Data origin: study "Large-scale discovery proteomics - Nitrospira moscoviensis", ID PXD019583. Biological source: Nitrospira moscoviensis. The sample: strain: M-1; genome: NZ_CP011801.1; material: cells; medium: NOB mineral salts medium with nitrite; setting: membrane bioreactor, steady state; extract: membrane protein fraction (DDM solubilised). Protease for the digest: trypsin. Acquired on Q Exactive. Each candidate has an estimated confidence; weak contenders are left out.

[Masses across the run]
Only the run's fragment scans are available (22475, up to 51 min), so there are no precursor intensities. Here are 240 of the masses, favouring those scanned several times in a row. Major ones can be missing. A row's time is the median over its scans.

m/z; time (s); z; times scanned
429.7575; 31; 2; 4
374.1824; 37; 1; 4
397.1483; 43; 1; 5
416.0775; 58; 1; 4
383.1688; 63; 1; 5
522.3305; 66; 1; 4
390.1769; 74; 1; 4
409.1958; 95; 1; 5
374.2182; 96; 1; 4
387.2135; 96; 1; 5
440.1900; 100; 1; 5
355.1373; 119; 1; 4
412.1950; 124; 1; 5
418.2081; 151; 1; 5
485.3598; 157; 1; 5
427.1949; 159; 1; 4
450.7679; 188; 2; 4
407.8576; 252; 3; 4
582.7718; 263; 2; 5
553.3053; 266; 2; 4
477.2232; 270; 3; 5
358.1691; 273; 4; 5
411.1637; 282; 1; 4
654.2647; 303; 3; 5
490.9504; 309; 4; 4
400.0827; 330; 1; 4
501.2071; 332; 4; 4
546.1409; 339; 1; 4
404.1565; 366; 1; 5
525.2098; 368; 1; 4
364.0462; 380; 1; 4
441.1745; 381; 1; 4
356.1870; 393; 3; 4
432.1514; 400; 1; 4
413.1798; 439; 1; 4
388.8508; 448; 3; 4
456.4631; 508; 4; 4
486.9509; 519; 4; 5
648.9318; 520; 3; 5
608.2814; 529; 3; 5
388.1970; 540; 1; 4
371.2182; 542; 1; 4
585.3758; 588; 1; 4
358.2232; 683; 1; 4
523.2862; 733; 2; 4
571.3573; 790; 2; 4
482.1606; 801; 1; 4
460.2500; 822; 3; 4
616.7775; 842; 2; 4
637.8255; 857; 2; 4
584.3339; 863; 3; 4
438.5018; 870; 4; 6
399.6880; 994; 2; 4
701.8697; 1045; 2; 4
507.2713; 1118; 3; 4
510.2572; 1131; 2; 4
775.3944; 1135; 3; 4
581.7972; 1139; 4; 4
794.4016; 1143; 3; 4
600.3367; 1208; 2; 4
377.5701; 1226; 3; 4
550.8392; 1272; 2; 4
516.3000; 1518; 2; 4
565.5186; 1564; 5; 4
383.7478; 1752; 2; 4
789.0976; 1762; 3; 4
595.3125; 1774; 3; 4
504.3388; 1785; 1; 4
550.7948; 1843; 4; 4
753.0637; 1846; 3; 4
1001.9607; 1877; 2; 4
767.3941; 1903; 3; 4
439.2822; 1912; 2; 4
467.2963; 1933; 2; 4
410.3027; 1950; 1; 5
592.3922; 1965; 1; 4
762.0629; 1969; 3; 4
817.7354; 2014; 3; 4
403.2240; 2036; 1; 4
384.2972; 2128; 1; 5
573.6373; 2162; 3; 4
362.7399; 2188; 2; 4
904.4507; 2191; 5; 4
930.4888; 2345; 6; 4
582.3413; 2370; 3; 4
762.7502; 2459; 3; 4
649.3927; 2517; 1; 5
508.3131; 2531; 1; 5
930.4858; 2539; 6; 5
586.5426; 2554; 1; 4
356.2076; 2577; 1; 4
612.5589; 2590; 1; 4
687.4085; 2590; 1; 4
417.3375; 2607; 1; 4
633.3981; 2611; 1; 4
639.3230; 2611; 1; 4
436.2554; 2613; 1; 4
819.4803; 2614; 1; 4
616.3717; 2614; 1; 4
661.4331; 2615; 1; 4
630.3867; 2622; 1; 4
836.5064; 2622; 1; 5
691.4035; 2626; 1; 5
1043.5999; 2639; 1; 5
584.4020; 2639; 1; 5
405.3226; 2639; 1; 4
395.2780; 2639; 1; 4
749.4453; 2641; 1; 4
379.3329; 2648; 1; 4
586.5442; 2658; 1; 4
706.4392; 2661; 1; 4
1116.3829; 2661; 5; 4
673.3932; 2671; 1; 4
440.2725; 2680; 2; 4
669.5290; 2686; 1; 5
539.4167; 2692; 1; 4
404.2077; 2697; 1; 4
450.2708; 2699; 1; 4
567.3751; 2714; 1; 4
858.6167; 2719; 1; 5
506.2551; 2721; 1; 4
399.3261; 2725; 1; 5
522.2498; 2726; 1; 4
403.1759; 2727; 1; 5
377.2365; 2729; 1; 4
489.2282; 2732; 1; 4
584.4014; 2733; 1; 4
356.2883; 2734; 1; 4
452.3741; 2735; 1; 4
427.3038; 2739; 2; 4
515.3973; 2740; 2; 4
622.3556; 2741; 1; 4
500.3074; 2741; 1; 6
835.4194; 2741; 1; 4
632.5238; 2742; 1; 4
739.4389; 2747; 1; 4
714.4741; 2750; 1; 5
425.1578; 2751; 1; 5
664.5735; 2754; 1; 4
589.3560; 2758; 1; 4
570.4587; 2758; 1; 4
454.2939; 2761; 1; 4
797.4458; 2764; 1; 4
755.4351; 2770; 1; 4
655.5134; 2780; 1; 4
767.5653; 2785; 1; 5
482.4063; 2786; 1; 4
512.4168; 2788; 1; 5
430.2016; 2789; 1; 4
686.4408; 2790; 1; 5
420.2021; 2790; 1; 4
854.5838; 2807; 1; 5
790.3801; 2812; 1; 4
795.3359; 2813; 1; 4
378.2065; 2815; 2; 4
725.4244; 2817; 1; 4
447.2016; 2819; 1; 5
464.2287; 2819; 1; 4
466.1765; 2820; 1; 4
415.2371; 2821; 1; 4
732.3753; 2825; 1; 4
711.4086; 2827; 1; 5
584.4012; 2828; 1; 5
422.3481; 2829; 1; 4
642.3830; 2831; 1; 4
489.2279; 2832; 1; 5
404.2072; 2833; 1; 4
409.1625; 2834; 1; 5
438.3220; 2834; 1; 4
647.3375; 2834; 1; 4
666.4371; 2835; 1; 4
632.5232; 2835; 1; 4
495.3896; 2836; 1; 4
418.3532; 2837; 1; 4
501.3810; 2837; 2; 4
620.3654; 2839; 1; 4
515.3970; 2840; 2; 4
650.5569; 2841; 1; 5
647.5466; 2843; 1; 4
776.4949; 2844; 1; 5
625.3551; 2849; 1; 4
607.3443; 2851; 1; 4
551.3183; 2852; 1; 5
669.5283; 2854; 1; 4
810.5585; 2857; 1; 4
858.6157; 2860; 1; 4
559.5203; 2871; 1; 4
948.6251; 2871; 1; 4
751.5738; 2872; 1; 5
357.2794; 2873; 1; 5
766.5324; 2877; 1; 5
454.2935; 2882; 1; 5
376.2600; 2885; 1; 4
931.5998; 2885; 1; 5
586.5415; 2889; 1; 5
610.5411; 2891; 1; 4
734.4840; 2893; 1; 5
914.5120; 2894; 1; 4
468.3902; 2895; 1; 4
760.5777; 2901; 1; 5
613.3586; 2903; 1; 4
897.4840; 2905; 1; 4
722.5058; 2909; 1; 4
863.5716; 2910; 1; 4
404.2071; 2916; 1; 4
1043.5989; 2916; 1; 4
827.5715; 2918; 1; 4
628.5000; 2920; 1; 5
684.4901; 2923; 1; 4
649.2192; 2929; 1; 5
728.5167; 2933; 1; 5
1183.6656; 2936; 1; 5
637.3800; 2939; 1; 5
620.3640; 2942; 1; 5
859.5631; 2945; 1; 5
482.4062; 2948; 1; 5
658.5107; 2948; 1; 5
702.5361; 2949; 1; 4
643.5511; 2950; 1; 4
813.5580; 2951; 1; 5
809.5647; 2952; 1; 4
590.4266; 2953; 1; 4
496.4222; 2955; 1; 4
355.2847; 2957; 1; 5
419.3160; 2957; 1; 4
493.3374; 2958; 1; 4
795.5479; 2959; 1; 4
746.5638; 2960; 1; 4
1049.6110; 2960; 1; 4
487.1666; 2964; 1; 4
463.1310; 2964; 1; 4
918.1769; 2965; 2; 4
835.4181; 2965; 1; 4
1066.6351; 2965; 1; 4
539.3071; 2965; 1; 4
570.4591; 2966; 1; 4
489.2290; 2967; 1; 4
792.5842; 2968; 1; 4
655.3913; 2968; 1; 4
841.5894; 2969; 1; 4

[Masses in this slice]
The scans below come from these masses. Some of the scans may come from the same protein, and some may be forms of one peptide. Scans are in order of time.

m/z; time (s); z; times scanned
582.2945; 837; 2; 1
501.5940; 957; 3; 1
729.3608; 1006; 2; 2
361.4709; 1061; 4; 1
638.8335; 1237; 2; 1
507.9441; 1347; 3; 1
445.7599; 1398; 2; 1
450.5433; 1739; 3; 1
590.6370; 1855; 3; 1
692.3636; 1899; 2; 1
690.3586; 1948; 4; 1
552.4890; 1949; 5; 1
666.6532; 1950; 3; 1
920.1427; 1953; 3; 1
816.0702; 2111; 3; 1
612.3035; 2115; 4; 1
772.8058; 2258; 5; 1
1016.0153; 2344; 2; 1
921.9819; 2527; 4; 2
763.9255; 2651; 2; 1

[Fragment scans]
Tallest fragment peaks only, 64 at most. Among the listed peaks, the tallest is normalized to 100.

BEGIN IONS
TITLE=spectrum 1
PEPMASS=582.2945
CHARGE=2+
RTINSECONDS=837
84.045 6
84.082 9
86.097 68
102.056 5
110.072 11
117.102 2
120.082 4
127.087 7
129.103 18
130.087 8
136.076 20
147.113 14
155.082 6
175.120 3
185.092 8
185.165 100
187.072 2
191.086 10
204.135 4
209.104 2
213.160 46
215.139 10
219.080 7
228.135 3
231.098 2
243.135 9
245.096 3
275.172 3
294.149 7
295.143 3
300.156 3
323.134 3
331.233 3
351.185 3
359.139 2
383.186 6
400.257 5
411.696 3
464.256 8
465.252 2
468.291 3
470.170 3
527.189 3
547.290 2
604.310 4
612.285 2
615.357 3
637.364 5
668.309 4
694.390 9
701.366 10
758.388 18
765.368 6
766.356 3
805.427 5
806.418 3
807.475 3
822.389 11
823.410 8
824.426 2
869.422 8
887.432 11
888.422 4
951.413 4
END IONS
Proposed sequence: VLEGPGM[Oxidation]GLM[Oxidation]K - very strong
Source protein: ATP-citrate lyase, beta subunit (aclB, A0A0K2G827)
Assigned peaks:
m/z 147.113: y1 +K
m/z 294.149: y2 +M[Oxidation]
m/z 464.256: y4 +GL
m/z 668.309: y6 +GM[Oxidation]
m/z 765.368: y7 +P
m/z 383.186: y7^2+
m/z 822.389: y8 +G
m/z 411.696: y8^2+
m/z 213.160: b2 +VL
m/z 129.103: y1-H2O
m/z 130.087: y1-NH3
m/z 400.257: y4-CH4SO
m/z 547.290: y5-CH4SO
m/z 604.310: y6-CH4SO
m/z 701.366: y7-CH4SO
m/z 351.185: y7-CH4SO^2+
m/z 758.388: y8-CH4SO
m/z 887.432: y9-CH4SO
m/z 185.165: a2
m/z 127.087: GP-CO internal
m/z 155.082: GP internal
m/z 187.072: EG internal
m/z 215.139: LE-CO internal
m/z 243.135: LE internal
m/z 300.156: LEG internal
m/z 359.139: GPGM[Oxidation] internal
m/z 84.045: imm E-H2O
m/z 84.082: imm K-NH3
m/z 86.097: imm L/I
m/z 102.056: imm E

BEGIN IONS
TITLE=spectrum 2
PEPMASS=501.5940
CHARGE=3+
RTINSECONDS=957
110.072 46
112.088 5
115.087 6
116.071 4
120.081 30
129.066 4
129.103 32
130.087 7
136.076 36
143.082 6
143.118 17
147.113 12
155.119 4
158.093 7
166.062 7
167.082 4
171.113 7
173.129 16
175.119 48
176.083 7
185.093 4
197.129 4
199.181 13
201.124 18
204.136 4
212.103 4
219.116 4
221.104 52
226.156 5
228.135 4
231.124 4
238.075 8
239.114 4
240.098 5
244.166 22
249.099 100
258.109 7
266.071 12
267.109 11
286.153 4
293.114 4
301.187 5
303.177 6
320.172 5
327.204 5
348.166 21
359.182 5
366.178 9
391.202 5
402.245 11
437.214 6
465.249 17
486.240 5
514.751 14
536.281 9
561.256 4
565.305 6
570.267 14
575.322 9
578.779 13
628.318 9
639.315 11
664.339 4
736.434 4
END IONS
Proposed sequence: HEVVAQTVTFM[Oxidation]PK - very strong
Source protein: Single-stranded DNA-binding protein (ssb, A0A0K2G806)
Assigned peaks:
m/z 147.113: y1 +K
m/z 244.166: y2 +P
m/z 391.202: y3 +M[Oxidation]
m/z 639.315: y5 +TF
m/z 267.109: b2 +HE
m/z 366.178: b3 +V
m/z 465.249: b4 +V
m/z 536.281: b5 +A
m/z 664.339: b6 +Q
m/z 129.103: y1-H2O
m/z 130.087: y1-NH3
m/z 226.156: y2-H2O
m/z 327.204: y3-CH4SO
m/z 575.322: y5-CH4SO
m/z 249.099: b2-H2O
m/z 348.166: b3-H2O
m/z 239.114: a2
m/z 110.072: imm H
m/z 120.081: imm F

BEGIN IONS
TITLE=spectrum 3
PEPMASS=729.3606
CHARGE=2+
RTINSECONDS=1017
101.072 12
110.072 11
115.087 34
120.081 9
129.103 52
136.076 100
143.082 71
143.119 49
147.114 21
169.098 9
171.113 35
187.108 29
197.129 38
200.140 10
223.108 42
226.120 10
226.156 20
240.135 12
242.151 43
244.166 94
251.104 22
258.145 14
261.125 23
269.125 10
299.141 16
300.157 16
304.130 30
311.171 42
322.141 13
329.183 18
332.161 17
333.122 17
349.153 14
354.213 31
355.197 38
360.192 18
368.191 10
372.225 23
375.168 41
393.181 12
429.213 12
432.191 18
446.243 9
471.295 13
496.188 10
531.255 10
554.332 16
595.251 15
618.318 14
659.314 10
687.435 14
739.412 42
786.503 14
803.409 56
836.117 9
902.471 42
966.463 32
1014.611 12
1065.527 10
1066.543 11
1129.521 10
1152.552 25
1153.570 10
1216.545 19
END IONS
Proposed sequence: AAVSYYGQM[Oxidation]VQPK - very strong
Source protein: Putative Carboxymethylenebutenolidase (NITMOv2_2241, A0A0K2GDG4)
Assigned peaks:
m/z 147.114: y1 +K
m/z 244.166: y2 +P
m/z 372.225: y3 +Q
m/z 471.295: y4 +V
m/z 803.409: y7 +GQM[Oxidation]
m/z 966.463: y8 +Y
m/z 1129.521: y9 +Y
m/z 143.082: b2 +AA
m/z 242.151: b3 +V
m/z 329.183: b4 +S
m/z 129.103: y1-H2O
m/z 226.156: y2-H2O
m/z 354.213: y3-H2O
m/z 355.197: y3-NH3
m/z 554.332: y5-CH4SO
m/z 739.412: y7-CH4SO
m/z 902.471: y8-CH4SO
m/z 311.171: b4-H2O
m/z 115.087: a2
m/z 143.119: AV-CO internal
m/z 169.098: VS-H2O internal
m/z 171.113: AV internal
m/z 187.108: VS internal
m/z 223.108: SY-CO internal
m/z 226.120: QP internal
m/z 240.135: AVS-H2O internal
m/z 251.104: SY internal
m/z 258.145: AVS internal
m/z 333.122: GQM[Oxidation] internal
m/z 349.153: YGQ internal
m/z 375.168: QM[Oxidation]V internal
m/z 432.191: GQM[Oxidation]V internal
m/z 496.188: YGQM[Oxidation] internal
m/z 101.072: imm Q
m/z 136.076: imm Y

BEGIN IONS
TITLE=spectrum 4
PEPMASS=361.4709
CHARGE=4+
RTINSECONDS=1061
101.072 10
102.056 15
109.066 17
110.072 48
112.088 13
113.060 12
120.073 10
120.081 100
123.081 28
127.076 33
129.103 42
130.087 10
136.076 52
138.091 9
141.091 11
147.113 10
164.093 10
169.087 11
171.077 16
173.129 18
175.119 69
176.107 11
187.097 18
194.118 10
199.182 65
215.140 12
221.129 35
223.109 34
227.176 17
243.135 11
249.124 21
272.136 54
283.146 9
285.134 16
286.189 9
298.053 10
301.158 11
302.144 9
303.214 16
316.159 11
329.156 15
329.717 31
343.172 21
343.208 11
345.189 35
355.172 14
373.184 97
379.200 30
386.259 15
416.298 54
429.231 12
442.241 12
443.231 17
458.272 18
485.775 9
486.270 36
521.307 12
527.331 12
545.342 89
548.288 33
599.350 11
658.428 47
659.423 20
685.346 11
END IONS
Proposed sequence: not identified

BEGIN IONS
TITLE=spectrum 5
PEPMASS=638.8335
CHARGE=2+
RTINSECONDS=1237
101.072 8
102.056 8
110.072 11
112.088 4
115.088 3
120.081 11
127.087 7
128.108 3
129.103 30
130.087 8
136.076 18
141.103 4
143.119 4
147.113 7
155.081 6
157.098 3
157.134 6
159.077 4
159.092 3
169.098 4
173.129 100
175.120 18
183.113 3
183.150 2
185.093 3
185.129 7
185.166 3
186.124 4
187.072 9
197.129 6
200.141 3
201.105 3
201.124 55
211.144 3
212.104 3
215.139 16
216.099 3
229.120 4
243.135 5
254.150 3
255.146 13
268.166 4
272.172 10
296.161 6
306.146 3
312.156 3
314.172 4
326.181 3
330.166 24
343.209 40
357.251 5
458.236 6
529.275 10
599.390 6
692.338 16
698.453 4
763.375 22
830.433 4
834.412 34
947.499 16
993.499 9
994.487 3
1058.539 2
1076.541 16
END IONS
Proposed sequence: TVEIAAYADAPR - very strong
Source protein: Putative Carboxymethylenebutenolidase (NITMOv2_2241, A0A0K2GDG4)
Assigned peaks:
m/z 175.120: y1 +R
m/z 272.172: y2 +P
m/z 343.209: y3 +A
m/z 458.236: y4 +D
m/z 529.275: y5 +A
m/z 692.338: y6 +Y
m/z 763.375: y7 +A
m/z 834.412: y8 +A
m/z 947.499: y9 +I
m/z 1076.541: y10 +E
m/z 201.124: b2 +TV
m/z 330.166: b3 +E
m/z 255.146: y2-NH3
m/z 326.181: y3-NH3
m/z 183.113: b2-H2O
m/z 312.156: b3-H2O
m/z 173.129: a2
m/z 141.103: AP-CO internal
m/z 157.134: IA-CO internal
m/z 159.077: AD-CO internal
m/z 169.098: AP internal
m/z 185.129: IA internal
m/z 187.072: AD internal
m/z 215.139: EI-CO internal
m/z 229.120: VE internal
m/z 243.135: EI internal
m/z 296.161: EIA-H2O internal
m/z 306.146: AAY internal
m/z 314.172: EIA internal
m/z 102.056: imm E
m/z 112.088: imm R-NH3
m/z 136.076: imm Y

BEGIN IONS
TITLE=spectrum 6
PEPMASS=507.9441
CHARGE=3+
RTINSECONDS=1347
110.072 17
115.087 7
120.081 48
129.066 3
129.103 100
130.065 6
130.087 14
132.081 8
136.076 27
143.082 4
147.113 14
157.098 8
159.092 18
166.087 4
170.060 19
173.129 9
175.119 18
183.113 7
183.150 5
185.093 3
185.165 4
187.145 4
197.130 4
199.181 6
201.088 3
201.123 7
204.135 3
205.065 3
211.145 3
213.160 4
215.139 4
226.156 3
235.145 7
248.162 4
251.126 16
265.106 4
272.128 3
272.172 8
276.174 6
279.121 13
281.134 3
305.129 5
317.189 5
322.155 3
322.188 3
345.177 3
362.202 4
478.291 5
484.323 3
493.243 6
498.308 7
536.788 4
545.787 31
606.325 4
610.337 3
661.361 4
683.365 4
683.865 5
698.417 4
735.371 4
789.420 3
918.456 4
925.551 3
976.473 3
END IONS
Proposed sequence: GVFKPSELADRFR - strong
Source protein: Methylthioribose-1-phosphate isomerase (mtnA, A0A0K2GCA0)
Assigned peaks:
m/z 175.119: y1 +R
m/z 322.188: y2 +F
m/z 478.291: y3 +R
m/z 545.787: y9^2+
m/z 683.365: y11^2+ +FK
m/z 157.098: b2 +GV
m/z 129.103: a2
m/z 276.174: a3
m/z 185.093: PS internal
m/z 226.156: KP internal
m/z 120.081: imm F
m/z 683.865: y11^2+ M+1

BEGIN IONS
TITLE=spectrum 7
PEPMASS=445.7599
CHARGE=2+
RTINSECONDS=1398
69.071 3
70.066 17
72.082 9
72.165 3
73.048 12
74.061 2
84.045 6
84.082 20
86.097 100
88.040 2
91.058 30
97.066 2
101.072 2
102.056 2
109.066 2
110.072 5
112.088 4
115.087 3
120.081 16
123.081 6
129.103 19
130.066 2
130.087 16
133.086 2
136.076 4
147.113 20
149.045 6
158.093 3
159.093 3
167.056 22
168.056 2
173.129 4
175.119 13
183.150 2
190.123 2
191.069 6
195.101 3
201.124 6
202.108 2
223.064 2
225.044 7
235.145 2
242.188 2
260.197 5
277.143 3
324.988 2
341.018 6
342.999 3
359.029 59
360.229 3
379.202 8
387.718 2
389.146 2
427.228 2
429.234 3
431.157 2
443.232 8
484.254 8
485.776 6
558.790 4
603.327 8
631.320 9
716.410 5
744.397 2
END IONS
Proposed sequence: unassigned

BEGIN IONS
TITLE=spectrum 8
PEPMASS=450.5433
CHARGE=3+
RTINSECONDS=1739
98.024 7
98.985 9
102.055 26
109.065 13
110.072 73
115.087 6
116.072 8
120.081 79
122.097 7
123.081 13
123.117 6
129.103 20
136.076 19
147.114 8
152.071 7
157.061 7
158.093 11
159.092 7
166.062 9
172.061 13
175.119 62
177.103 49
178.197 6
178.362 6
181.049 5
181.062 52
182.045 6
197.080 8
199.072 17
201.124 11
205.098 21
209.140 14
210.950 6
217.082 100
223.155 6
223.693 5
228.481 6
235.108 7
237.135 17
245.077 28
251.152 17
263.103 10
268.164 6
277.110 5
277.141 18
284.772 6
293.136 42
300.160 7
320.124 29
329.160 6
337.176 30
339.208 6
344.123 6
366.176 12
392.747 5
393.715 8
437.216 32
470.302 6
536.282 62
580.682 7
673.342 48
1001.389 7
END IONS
Proposed sequence: DEGFDIHVFDR - very strong
Source protein: ATP-citrate lyase, beta subunit (aclB, A0A0K2G827)
Assigned peaks:
m/z 175.119: y1 +R
m/z 437.216: y3 +FD
m/z 536.282: y4 +V
m/z 673.342: y5 +H
m/z 337.176: y5^2+
m/z 393.715: y6^2+ +I
m/z 245.077: b2 +DE
m/z 158.093: y1-NH3
m/z 217.082: a2
m/z 177.103: GF-CO internal
m/z 205.098: GF internal
m/z 209.140: HV-CO internal
m/z 223.155: IH-CO internal
m/z 235.108: FD-CO internal
m/z 237.135: HV internal
m/z 251.152: IH internal
m/z 263.103: FD internal
m/z 320.124: GFD internal
m/z 366.176: DIH internal
m/z 102.055: imm E
m/z 110.072: imm H
m/z 120.081: imm F

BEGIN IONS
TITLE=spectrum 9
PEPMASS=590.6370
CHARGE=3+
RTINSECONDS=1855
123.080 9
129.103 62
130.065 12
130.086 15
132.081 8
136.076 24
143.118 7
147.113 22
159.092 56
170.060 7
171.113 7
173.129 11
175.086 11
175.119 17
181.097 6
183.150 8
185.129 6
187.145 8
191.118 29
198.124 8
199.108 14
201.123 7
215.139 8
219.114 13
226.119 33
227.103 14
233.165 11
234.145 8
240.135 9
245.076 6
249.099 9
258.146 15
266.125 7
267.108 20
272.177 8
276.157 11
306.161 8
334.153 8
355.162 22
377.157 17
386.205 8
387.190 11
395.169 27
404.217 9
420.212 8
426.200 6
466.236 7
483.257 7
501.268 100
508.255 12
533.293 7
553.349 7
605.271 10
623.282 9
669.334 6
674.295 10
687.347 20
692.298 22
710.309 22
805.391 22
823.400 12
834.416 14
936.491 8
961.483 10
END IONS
Proposed sequence: EHQIDSILFWPQEK - very strong
Source protein: Putative Carboxymethylenebutenolidase (NITMOv2_2241, A0A0K2GDG4)
Assigned peaks:
m/z 147.113: y1 +K
m/z 276.157: y2 +E
m/z 404.217: y3 +Q
m/z 501.268: y4 +P
m/z 687.347: y5 +W
m/z 834.416: y6 +F
m/z 267.108: b2 +EH
m/z 395.169: b3 +Q
m/z 508.255: b4 +I
m/z 623.282: b5 +D
m/z 710.309: b6 +S
m/z 823.400: b7 +I
m/z 936.491: b8 +L
m/z 129.103: y1-H2O
m/z 130.086: y1-NH3
m/z 258.146: y2-H2O
m/z 386.205: y3-H2O
m/z 387.190: y3-NH3
m/z 483.257: y4-H2O
m/z 669.334: y5-H2O
m/z 249.099: b2-H2O
m/z 377.157: b3-H2O
m/z 605.271: b5-H2O
m/z 692.298: b6-H2O
m/z 805.391: b7-H2O
m/z 173.129: SI-CO internal
m/z 198.124: PQ-CO internal
m/z 201.123: SI internal
m/z 226.119: PQ internal
m/z 266.125: HQ internal
m/z 355.162: PQE internal
m/z 159.092: imm W

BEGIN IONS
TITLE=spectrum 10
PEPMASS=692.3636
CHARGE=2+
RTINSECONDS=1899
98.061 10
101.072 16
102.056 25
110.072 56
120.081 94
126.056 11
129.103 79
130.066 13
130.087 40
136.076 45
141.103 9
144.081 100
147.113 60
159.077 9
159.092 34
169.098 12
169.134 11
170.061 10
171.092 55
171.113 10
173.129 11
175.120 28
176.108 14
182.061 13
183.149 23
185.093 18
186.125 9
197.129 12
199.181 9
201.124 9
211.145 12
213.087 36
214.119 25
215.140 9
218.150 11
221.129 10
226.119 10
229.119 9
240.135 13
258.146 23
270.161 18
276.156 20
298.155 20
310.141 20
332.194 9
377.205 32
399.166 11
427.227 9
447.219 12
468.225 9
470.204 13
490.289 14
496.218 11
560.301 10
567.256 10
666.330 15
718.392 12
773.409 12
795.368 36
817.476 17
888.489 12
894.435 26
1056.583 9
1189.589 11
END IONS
Proposed sequence: PPDWAVEVLTEK - very strong
Source protein: ATP-citrate lyase, beta subunit (aclB, A0A0K2G827)
Assigned peaks:
m/z 147.113: y1 +K
m/z 276.156: y2 +E
m/z 377.205: y3 +T
m/z 490.289: y4 +L
m/z 718.392: y6 +EV
m/z 817.476: y7 +V
m/z 888.489: y8 +A
m/z 1189.589: y10 +DW
m/z 310.141: b3 +PPD
m/z 496.218: b4 +W
m/z 567.256: b5 +A
m/z 666.330: b6 +V
m/z 795.368: b7 +E
m/z 894.435: b8 +V
m/z 129.103: y1-H2O
m/z 130.087: y1-NH3
m/z 258.146: y2-H2O
m/z 1056.583: y9-H2O
m/z 468.225: a4
m/z 399.166: PDW internal
m/z 470.204: PDWA internal
m/z 102.056: imm E
m/z 159.092: imm W

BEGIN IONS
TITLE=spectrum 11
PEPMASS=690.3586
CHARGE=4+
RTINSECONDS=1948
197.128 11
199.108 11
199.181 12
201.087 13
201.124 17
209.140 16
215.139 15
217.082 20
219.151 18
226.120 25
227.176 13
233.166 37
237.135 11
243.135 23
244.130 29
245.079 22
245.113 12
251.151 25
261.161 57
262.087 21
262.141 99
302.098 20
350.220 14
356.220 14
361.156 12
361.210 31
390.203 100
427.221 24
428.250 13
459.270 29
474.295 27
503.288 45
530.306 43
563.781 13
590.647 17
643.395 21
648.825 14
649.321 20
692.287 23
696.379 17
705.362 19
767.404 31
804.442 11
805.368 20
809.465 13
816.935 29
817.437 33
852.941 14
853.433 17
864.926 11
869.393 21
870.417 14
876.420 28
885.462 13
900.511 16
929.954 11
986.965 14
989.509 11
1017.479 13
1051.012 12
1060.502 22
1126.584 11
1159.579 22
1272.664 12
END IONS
Proposed sequence: ALKDEGFDIHVFDRNTPLTDIVDK - strong
Source protein: ATP-citrate lyase, beta subunit (aclB, A0A0K2G827)
Assigned peaks:
m/z 262.141: y2 +DK
m/z 361.210: y3 +V
m/z 474.295: y4 +I
m/z 900.511: y8
m/z 767.404: y13^2+
m/z 816.935: y14^2+ +V
m/z 885.462: y15^2+ +H
m/z 590.647: y15^3+
m/z 428.250: b4
m/z 876.420: b8
m/z 989.509: b9 +I
m/z 563.781: b10^2+ +H
m/z 929.954: b16^2+
m/z 244.130: y2-H2O
m/z 245.113: y2-NH3
m/z 870.417: b15-H2O^2+
m/z 302.098: DEG internal
m/z 350.220: IHV internal
m/z 427.221: PLTD internal
m/z 817.437: y14^2+ M+1

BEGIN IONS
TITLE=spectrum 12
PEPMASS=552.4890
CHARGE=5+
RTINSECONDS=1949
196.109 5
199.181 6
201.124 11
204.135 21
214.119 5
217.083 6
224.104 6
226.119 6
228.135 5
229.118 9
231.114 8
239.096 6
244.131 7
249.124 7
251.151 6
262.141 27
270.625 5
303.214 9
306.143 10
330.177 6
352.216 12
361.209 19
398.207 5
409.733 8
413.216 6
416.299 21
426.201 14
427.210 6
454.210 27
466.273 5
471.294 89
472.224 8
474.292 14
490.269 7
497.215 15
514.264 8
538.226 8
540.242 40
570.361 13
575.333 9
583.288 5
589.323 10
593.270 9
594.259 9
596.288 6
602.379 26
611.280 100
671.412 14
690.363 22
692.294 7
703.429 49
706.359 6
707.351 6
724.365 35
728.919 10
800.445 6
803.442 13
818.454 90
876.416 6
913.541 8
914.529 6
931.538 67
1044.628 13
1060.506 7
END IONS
Same neutral mass as scan 11, at another charge and at about the same time. The peaks in common include scan 11's b8, y2, y3 and y4.
Proposed sequence: ALKDEGFDIHVFDRNTPLTDIVDK - strong
Source protein: ATP-citrate lyase, beta subunit (aclB, A0A0K2G827)
Assigned peaks:
m/z 262.141: y2 +DK
m/z 361.209: y3 +V
m/z 474.292: y4 +I
m/z 589.323: y5 +D
m/z 690.363: y6 +T
m/z 803.442: y7 +L
m/z 876.416: b8
m/z 244.131: y2-H2O

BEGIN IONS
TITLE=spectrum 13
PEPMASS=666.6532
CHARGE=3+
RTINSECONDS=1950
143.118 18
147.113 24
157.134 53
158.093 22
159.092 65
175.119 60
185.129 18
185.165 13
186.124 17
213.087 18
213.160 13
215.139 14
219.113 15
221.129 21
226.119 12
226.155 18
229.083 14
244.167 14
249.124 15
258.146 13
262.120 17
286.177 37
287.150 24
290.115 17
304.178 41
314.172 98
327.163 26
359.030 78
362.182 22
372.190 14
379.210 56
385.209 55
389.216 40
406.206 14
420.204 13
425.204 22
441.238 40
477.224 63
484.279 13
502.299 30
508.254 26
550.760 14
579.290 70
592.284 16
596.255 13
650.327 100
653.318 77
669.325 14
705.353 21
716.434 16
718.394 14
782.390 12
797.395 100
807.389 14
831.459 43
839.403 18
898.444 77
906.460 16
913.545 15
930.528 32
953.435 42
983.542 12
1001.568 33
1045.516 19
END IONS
Proposed sequence: FRHPDWNFTFAAEFGR - very strong
Source protein: ATP-citrate lyase, beta subunit (aclB, A0A0K2G827)
Assigned peaks:
m/z 175.119: y1 +R
m/z 379.210: y3 +FG
m/z 508.254: y4 +E
m/z 579.290: y5 +A
m/z 650.327: y6 +A
m/z 797.395: y7 +F
m/z 898.444: y8 +T
m/z 1045.516: y9 +F
m/z 304.178: b2 +FR
m/z 441.238: b3 +H
m/z 653.318: b5 +PD
m/z 327.163: b5^2+
m/z 839.403: b6 +W
m/z 420.204: b6^2+
m/z 953.435: b7 +N
m/z 477.224: b7^2+
m/z 550.760: b8^2+ +F
m/z 158.093: y1-NH3
m/z 362.182: y3-NH3
m/z 287.150: b2-NH3
m/z 592.284: b9-H2O^2+
m/z 213.087: PD internal
m/z 219.113: FA internal
m/z 221.129: FT-CO internal
m/z 249.124: FT internal
m/z 262.120: NF internal
m/z 159.092: imm W

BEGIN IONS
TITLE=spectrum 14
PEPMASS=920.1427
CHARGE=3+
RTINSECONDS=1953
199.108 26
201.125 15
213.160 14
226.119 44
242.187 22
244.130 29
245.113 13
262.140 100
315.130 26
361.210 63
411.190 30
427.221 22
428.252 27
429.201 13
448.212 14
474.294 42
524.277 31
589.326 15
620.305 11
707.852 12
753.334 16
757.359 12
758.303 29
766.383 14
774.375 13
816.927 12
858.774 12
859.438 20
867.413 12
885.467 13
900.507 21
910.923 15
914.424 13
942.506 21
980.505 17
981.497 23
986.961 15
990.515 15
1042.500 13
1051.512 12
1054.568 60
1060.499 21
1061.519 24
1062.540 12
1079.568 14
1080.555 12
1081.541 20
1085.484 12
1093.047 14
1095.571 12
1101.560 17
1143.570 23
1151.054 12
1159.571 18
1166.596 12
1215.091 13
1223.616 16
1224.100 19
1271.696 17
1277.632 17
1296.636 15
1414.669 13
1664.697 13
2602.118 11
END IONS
The same neutral mass as scan 11, at another charge and at about the same time. Shared peaks include scan 11's b4, y2, y3, y4, y8, y14^2+ and y15^2+.
Proposed sequence: ALKDEGFDIHVFDRNTPLTDIVDK - strong
Source protein: ATP-citrate lyase, beta subunit (aclB, A0A0K2G827)
Assigned peaks:
m/z 262.140: y2 +DK
m/z 361.210: y3 +V
m/z 474.294: y4 +I
m/z 589.326: y5 +D
m/z 900.507: y8 +PLT
m/z 1271.696: y11 +RNT
m/z 816.927: y14^2+ +VFD
m/z 885.467: y15^2+ +H
m/z 1101.560: y19^2+
m/z 1223.616: y21^2+ +DE
m/z 858.774: y22^3+ +K
m/z 428.252: b4
m/z 244.130: y2-H2O
m/z 245.113: y2-NH3
m/z 990.515: y17-H2O^2+
m/z 1093.047: y19-NH3^2+
m/z 1215.091: y21-NH3^2+
m/z 427.221: PLTD internal

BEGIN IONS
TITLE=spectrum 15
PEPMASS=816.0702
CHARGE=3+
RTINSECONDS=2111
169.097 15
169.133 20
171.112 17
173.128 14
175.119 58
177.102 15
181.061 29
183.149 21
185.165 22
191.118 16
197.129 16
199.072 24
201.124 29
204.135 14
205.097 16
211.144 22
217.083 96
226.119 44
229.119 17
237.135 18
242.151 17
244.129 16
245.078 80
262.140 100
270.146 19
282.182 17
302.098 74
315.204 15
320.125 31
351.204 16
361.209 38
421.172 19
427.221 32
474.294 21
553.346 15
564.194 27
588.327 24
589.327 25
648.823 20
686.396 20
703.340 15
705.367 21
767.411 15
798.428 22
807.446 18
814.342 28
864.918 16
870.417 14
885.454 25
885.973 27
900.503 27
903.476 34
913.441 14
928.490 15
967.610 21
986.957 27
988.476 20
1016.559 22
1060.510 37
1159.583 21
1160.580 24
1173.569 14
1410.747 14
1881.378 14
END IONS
Relative to scan 11, the neutral mass is about 312.22 Da lighter. Recurring here: that scan's y2, y3, y4 and y8. Moved by the same mass: that scan's b8 to 564.194 (b5 here).
Proposed sequence: DEGFDIHVFDRNTPLTDIVDK - very strong
Source protein: ATP-citrate lyase, beta subunit (aclB, A0A0K2G827)
Assigned peaks:
m/z 262.140: y2 +DK
m/z 361.209: y3 +V
m/z 474.294: y4 +I
m/z 589.327: y5 +D
m/z 900.503: y8 +PLT
m/z 245.078: b2 +DE
m/z 302.098: b3 +G
m/z 564.194: b5 +FD
m/z 814.342: b7 +IH
m/z 986.957: b17^2+
m/z 244.129: y2-H2O
m/z 217.083: a2
m/z 320.125: GFD internal
m/z 427.221: PLTD internal

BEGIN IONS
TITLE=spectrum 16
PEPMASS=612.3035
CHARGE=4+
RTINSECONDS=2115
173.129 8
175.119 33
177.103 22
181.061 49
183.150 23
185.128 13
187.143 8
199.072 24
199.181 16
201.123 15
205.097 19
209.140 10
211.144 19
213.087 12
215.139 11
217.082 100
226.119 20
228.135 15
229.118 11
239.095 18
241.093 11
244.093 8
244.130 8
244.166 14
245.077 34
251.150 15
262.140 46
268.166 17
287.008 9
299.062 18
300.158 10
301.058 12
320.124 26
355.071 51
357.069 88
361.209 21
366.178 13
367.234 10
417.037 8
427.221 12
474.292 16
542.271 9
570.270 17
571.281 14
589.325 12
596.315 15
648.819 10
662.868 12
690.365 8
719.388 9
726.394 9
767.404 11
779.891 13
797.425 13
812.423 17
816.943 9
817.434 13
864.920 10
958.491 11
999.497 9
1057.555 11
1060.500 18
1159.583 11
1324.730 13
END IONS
Same neutral mass as scan 15, in a different charge state and at about the same time. Recurring here: that scan's b2, y2, y3, y4 and y5.
Proposed sequence: DEGFDIHVFDRNTPLTDIVDK - strong
Source protein: ATP-citrate lyase, beta subunit (aclB, A0A0K2G827)
Assigned peaks:
m/z 262.140: y2 +DK
m/z 361.209: y3 +V
m/z 474.292: y4 +I
m/z 589.325: y5 +D
m/z 690.365: y6 +T
m/z 767.404: y13^2+
m/z 816.943: y14^2+ +V
m/z 245.077: b2 +DE
m/z 244.130: y2-H2O
m/z 217.082: a2
m/z 320.124: GFD internal
m/z 366.178: DIH internal
m/z 427.221: PLTD internal

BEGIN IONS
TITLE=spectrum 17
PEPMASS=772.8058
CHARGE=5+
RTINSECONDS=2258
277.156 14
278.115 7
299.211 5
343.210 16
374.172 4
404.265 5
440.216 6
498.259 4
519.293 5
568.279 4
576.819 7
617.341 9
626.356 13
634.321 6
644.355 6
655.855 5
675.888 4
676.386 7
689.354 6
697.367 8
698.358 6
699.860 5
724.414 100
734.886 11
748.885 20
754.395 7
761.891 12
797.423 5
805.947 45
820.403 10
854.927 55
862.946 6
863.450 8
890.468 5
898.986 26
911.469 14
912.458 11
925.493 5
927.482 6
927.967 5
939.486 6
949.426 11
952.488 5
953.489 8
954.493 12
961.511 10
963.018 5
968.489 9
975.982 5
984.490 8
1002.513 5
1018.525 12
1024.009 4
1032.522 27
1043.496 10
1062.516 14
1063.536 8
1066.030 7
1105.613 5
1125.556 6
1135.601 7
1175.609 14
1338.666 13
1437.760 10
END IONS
Proposed sequence: ADGRGWATLDRPTVPDINQWYPVVWLRPQEPAR - strong
Source protein: TPM domain-containing protein (NITMOv2_3680, A0A0K2GHH3)
Assigned peaks:
m/z 343.210: y3 +PAR
m/z 697.367: y6 +PQE
m/z 576.819: y9^2+ +WLR
m/z 626.356: y10^2+ +V
m/z 675.888: y11^2+ +V
m/z 724.414: y12^2+ +P
m/z 805.947: y13^2+ +Y
m/z 898.986: y14^2+ +W
m/z 963.018: y15^2+ +Q
m/z 1043.496: b10
m/z 748.885: b14^2+
m/z 854.927: b16^2+ +PD
m/z 911.469: b17^2+ +I
m/z 968.489: b18^2+ +N
m/z 1032.522: b19^2+ +Q
m/z 1125.556: b20^2+ +W
m/z 1135.601: y9-NH3
m/z 890.468: y14-NH3^2+
m/z 1024.009: b19-NH3^2+
m/z 440.216: PDIN internal
m/z 568.279: PDINQ internal
m/z 676.386: y11^2+ M+1

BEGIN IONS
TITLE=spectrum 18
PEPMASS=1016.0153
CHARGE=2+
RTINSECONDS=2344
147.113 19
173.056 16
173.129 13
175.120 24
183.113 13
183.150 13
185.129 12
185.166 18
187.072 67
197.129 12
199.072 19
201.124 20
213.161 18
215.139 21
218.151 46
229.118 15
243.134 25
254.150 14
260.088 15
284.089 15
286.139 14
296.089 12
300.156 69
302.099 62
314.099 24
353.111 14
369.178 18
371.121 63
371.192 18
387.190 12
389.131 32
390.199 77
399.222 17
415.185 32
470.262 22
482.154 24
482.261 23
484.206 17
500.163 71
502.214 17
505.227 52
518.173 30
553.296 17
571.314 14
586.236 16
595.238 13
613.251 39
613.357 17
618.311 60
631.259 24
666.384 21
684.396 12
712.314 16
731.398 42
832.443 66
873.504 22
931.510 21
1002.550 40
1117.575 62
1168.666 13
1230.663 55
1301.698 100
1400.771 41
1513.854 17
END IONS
Proposed sequence: ESDGELVALDAVTLLDGDAK - very strong
Source protein: ATP-citrate lyase, beta subunit (aclB, A0A0K2G827)
Assigned peaks:
m/z 147.113: y1 +K
m/z 218.151: y2 +A
m/z 390.199: y4 +GD
m/z 505.227: y5 +D
m/z 618.311: y6 +L
m/z 731.398: y7 +L
m/z 832.443: y8 +T
m/z 931.510: y9 +V
m/z 1002.550: y10 +A
m/z 1117.575: y11 +D
m/z 1230.663: y12 +L
m/z 1301.698: y13 +A
m/z 1400.771: y14 +V
m/z 1513.854: y15 +L
m/z 389.131: b4
m/z 518.173: b5 +E
m/z 631.259: b6 +L
m/z 201.124: y2-NH3
m/z 199.072: b2-H2O
m/z 314.099: b3-H2O
m/z 371.121: b4-H2O
m/z 500.163: b5-H2O
m/z 613.251: b6-H2O
m/z 712.314: b7-H2O
m/z 173.056: DG internal
m/z 185.129: AL internal
m/z 185.166: LV-CO internal
m/z 187.072: GE internal
m/z 197.129: TL-H2O internal
m/z 213.161: LV internal
m/z 215.139: TL internal
m/z 229.118: LD internal
m/z 243.134: EL internal
m/z 260.088: SDG internal
m/z 284.089: DGE-H2O internal
m/z 286.139: DAV internal
m/z 300.156: GEL internal
m/z 302.099: DGE internal
m/z 371.192: ALDA internal
m/z 387.190: DAVT internal
m/z 399.222: GELV internal
m/z 415.185: DGEL internal

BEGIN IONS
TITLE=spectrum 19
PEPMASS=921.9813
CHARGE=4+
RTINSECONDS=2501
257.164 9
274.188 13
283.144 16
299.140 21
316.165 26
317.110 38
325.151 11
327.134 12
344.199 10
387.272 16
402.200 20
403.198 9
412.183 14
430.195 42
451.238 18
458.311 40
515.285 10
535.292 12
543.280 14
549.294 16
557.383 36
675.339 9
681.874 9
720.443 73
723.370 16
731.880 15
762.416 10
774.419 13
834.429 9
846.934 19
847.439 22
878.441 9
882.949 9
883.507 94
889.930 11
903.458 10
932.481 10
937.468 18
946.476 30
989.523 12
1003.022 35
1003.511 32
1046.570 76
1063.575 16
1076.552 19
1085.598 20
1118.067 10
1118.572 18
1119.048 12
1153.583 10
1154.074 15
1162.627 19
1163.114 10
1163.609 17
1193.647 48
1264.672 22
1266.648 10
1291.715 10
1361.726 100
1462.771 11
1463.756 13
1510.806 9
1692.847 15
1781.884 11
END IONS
Proposed sequence: DSGGILPGHGGMLDRLDSLLFTAPAFYYYVALVR - very strong
Source protein: Phosphatidate cytidylyltransferase (cdsA, A0A0K2GB72)
Assigned peaks:
m/z 274.188: y2 +VR
m/z 387.272: y3 +L
m/z 458.311: y4 +A
m/z 557.383: y5 +V
m/z 720.443: y6 +Y
m/z 883.507: y7 +Y
m/z 1046.570: y8 +Y
m/z 1193.647: y9 +F
m/z 1264.672: y10 +A
m/z 1361.726: y11 +P
m/z 317.110: b4
m/z 430.195: b5 +I
m/z 543.280: b6 +L
m/z 889.930: b18^2+
m/z 946.476: b19^2+ +L
m/z 1003.022: b20^2+ +L
m/z 1076.552: b21^2+ +F
m/z 257.164: y2-NH3
m/z 412.183: b5-H2O
m/z 937.468: b19-H2O^2+
m/z 1118.067: b22-H2O^2+
m/z 1118.572: b22-NH3^2+
m/z 1153.583: b23-H2O^2+
m/z 1154.074: b23-NH3^2+
m/z 402.200: a5
m/z 515.285: a6
m/z 299.140: YY-CO internal
m/z 316.165: PAF internal
m/z 327.134: YY internal

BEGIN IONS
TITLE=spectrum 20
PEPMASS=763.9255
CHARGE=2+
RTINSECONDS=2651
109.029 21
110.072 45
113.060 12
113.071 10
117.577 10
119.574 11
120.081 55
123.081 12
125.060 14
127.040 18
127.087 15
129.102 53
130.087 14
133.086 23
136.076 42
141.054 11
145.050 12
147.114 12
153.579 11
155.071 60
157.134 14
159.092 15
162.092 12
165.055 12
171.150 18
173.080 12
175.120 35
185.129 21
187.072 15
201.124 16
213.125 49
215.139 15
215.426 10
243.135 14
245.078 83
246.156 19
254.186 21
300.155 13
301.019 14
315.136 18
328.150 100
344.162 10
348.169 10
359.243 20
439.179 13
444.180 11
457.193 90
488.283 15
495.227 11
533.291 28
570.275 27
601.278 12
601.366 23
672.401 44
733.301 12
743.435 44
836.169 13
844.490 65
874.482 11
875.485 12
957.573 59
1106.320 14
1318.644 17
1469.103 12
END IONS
Proposed sequence: [Formyl]-LADELLTAALELAR - moderate
Source protein: Coenzyme A biosynthesis bifunctional protein CoaBC (coaBC, A0A0K2GCB7), if the peptide is right
Assigned peaks:
m/z 175.120: y1 +R
m/z 246.156: y2 +A
m/z 359.243: y3 +L
m/z 488.283: y4 +E
m/z 601.366: y5 +L
m/z 672.401: y6 +A
m/z 743.435: y7 +A
m/z 844.490: y8 +T
m/z 957.573: y9 +L
m/z 213.125: b2 +[Formyl]-LA
m/z 328.150: b3 +D
m/z 457.193: b4 +E
m/z 570.275: b5 +L
m/z 439.179: b4-H2O
m/z 185.129: a2
m/z 300.155: a3
m/z 187.072: AD internal
m/z 215.139: LT internal
m/z 243.135: EL internal
m/z 245.078: DE internal

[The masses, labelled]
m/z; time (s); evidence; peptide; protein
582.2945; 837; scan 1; VLEGPGM[Oxidation]GLM[Oxidation]K; aclB
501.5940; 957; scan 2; HEVVAQTVTFM[Oxidation]PK; ssb
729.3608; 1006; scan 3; AAVSYYGQM[Oxidation]VQPK; Putative Carboxymethylenebutenolidase (A0A0K2GDG4)
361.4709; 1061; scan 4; no label; -
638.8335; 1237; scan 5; TVEIAAYADAPR; Putative Carboxymethylenebutenolidase (A0A0K2GDG4)
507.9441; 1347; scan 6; GVFKPSELADRFR; mtnA
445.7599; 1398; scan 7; no label; -
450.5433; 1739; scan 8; DEGFDIHVFDR; aclB
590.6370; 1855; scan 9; EHQIDSILFWPQEK; Putative Carboxymethylenebutenolidase (A0A0K2GDG4)
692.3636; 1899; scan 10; PPDWAVEVLTEK; aclB
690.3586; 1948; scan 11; ALKDEGFDIHVFDRNTPLTDIVDK; aclB
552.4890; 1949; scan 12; ALKDEGFDIHVFDRNTPLTDIVDK; aclB
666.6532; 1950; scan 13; FRHPDWNFTFAAEFGR; aclB
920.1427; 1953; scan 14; ALKDEGFDIHVFDRNTPLTDIVDK; aclB
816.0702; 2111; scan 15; DEGFDIHVFDRNTPLTDIVDK; aclB
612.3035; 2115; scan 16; DEGFDIHVFDRNTPLTDIVDK; aclB
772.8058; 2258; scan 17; ADGRGWATLDRPTVPDINQWYPVVWLRPQEPAR; TPM domain-containing protein (A0A0K2GHH3)
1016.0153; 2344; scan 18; ESDGELVALDAVTLLDGDAK; aclB
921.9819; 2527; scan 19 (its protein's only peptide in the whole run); DSGGILPGHGGMLDRLDSLLFTAPAFYYYVALVR; cdsA (rests on one peptide)
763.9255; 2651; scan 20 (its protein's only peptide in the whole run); [Formyl]-LADELLTAALELAR (uncertain); coaBC, if the peptide is right (rests on one peptide)

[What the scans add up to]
- Scans 1, 8, 10, 11, 12, 13, 14, 15, 16 and 18: 7 peptides of ATP-citrate lyase, beta subunit (aclB, A0A0K2G827). These scans cover residues 4-14, 196-231, 295-306 and 371-394 of its 398 residues.
- Scans 3, 5 and 9: 3 peptides of Putative Carboxymethylenebutenolidase (NITMOv2_2241, A0A0K2GDG4). These scans cover residues 46-59, 170-182 and 221-232 of its 266 residues.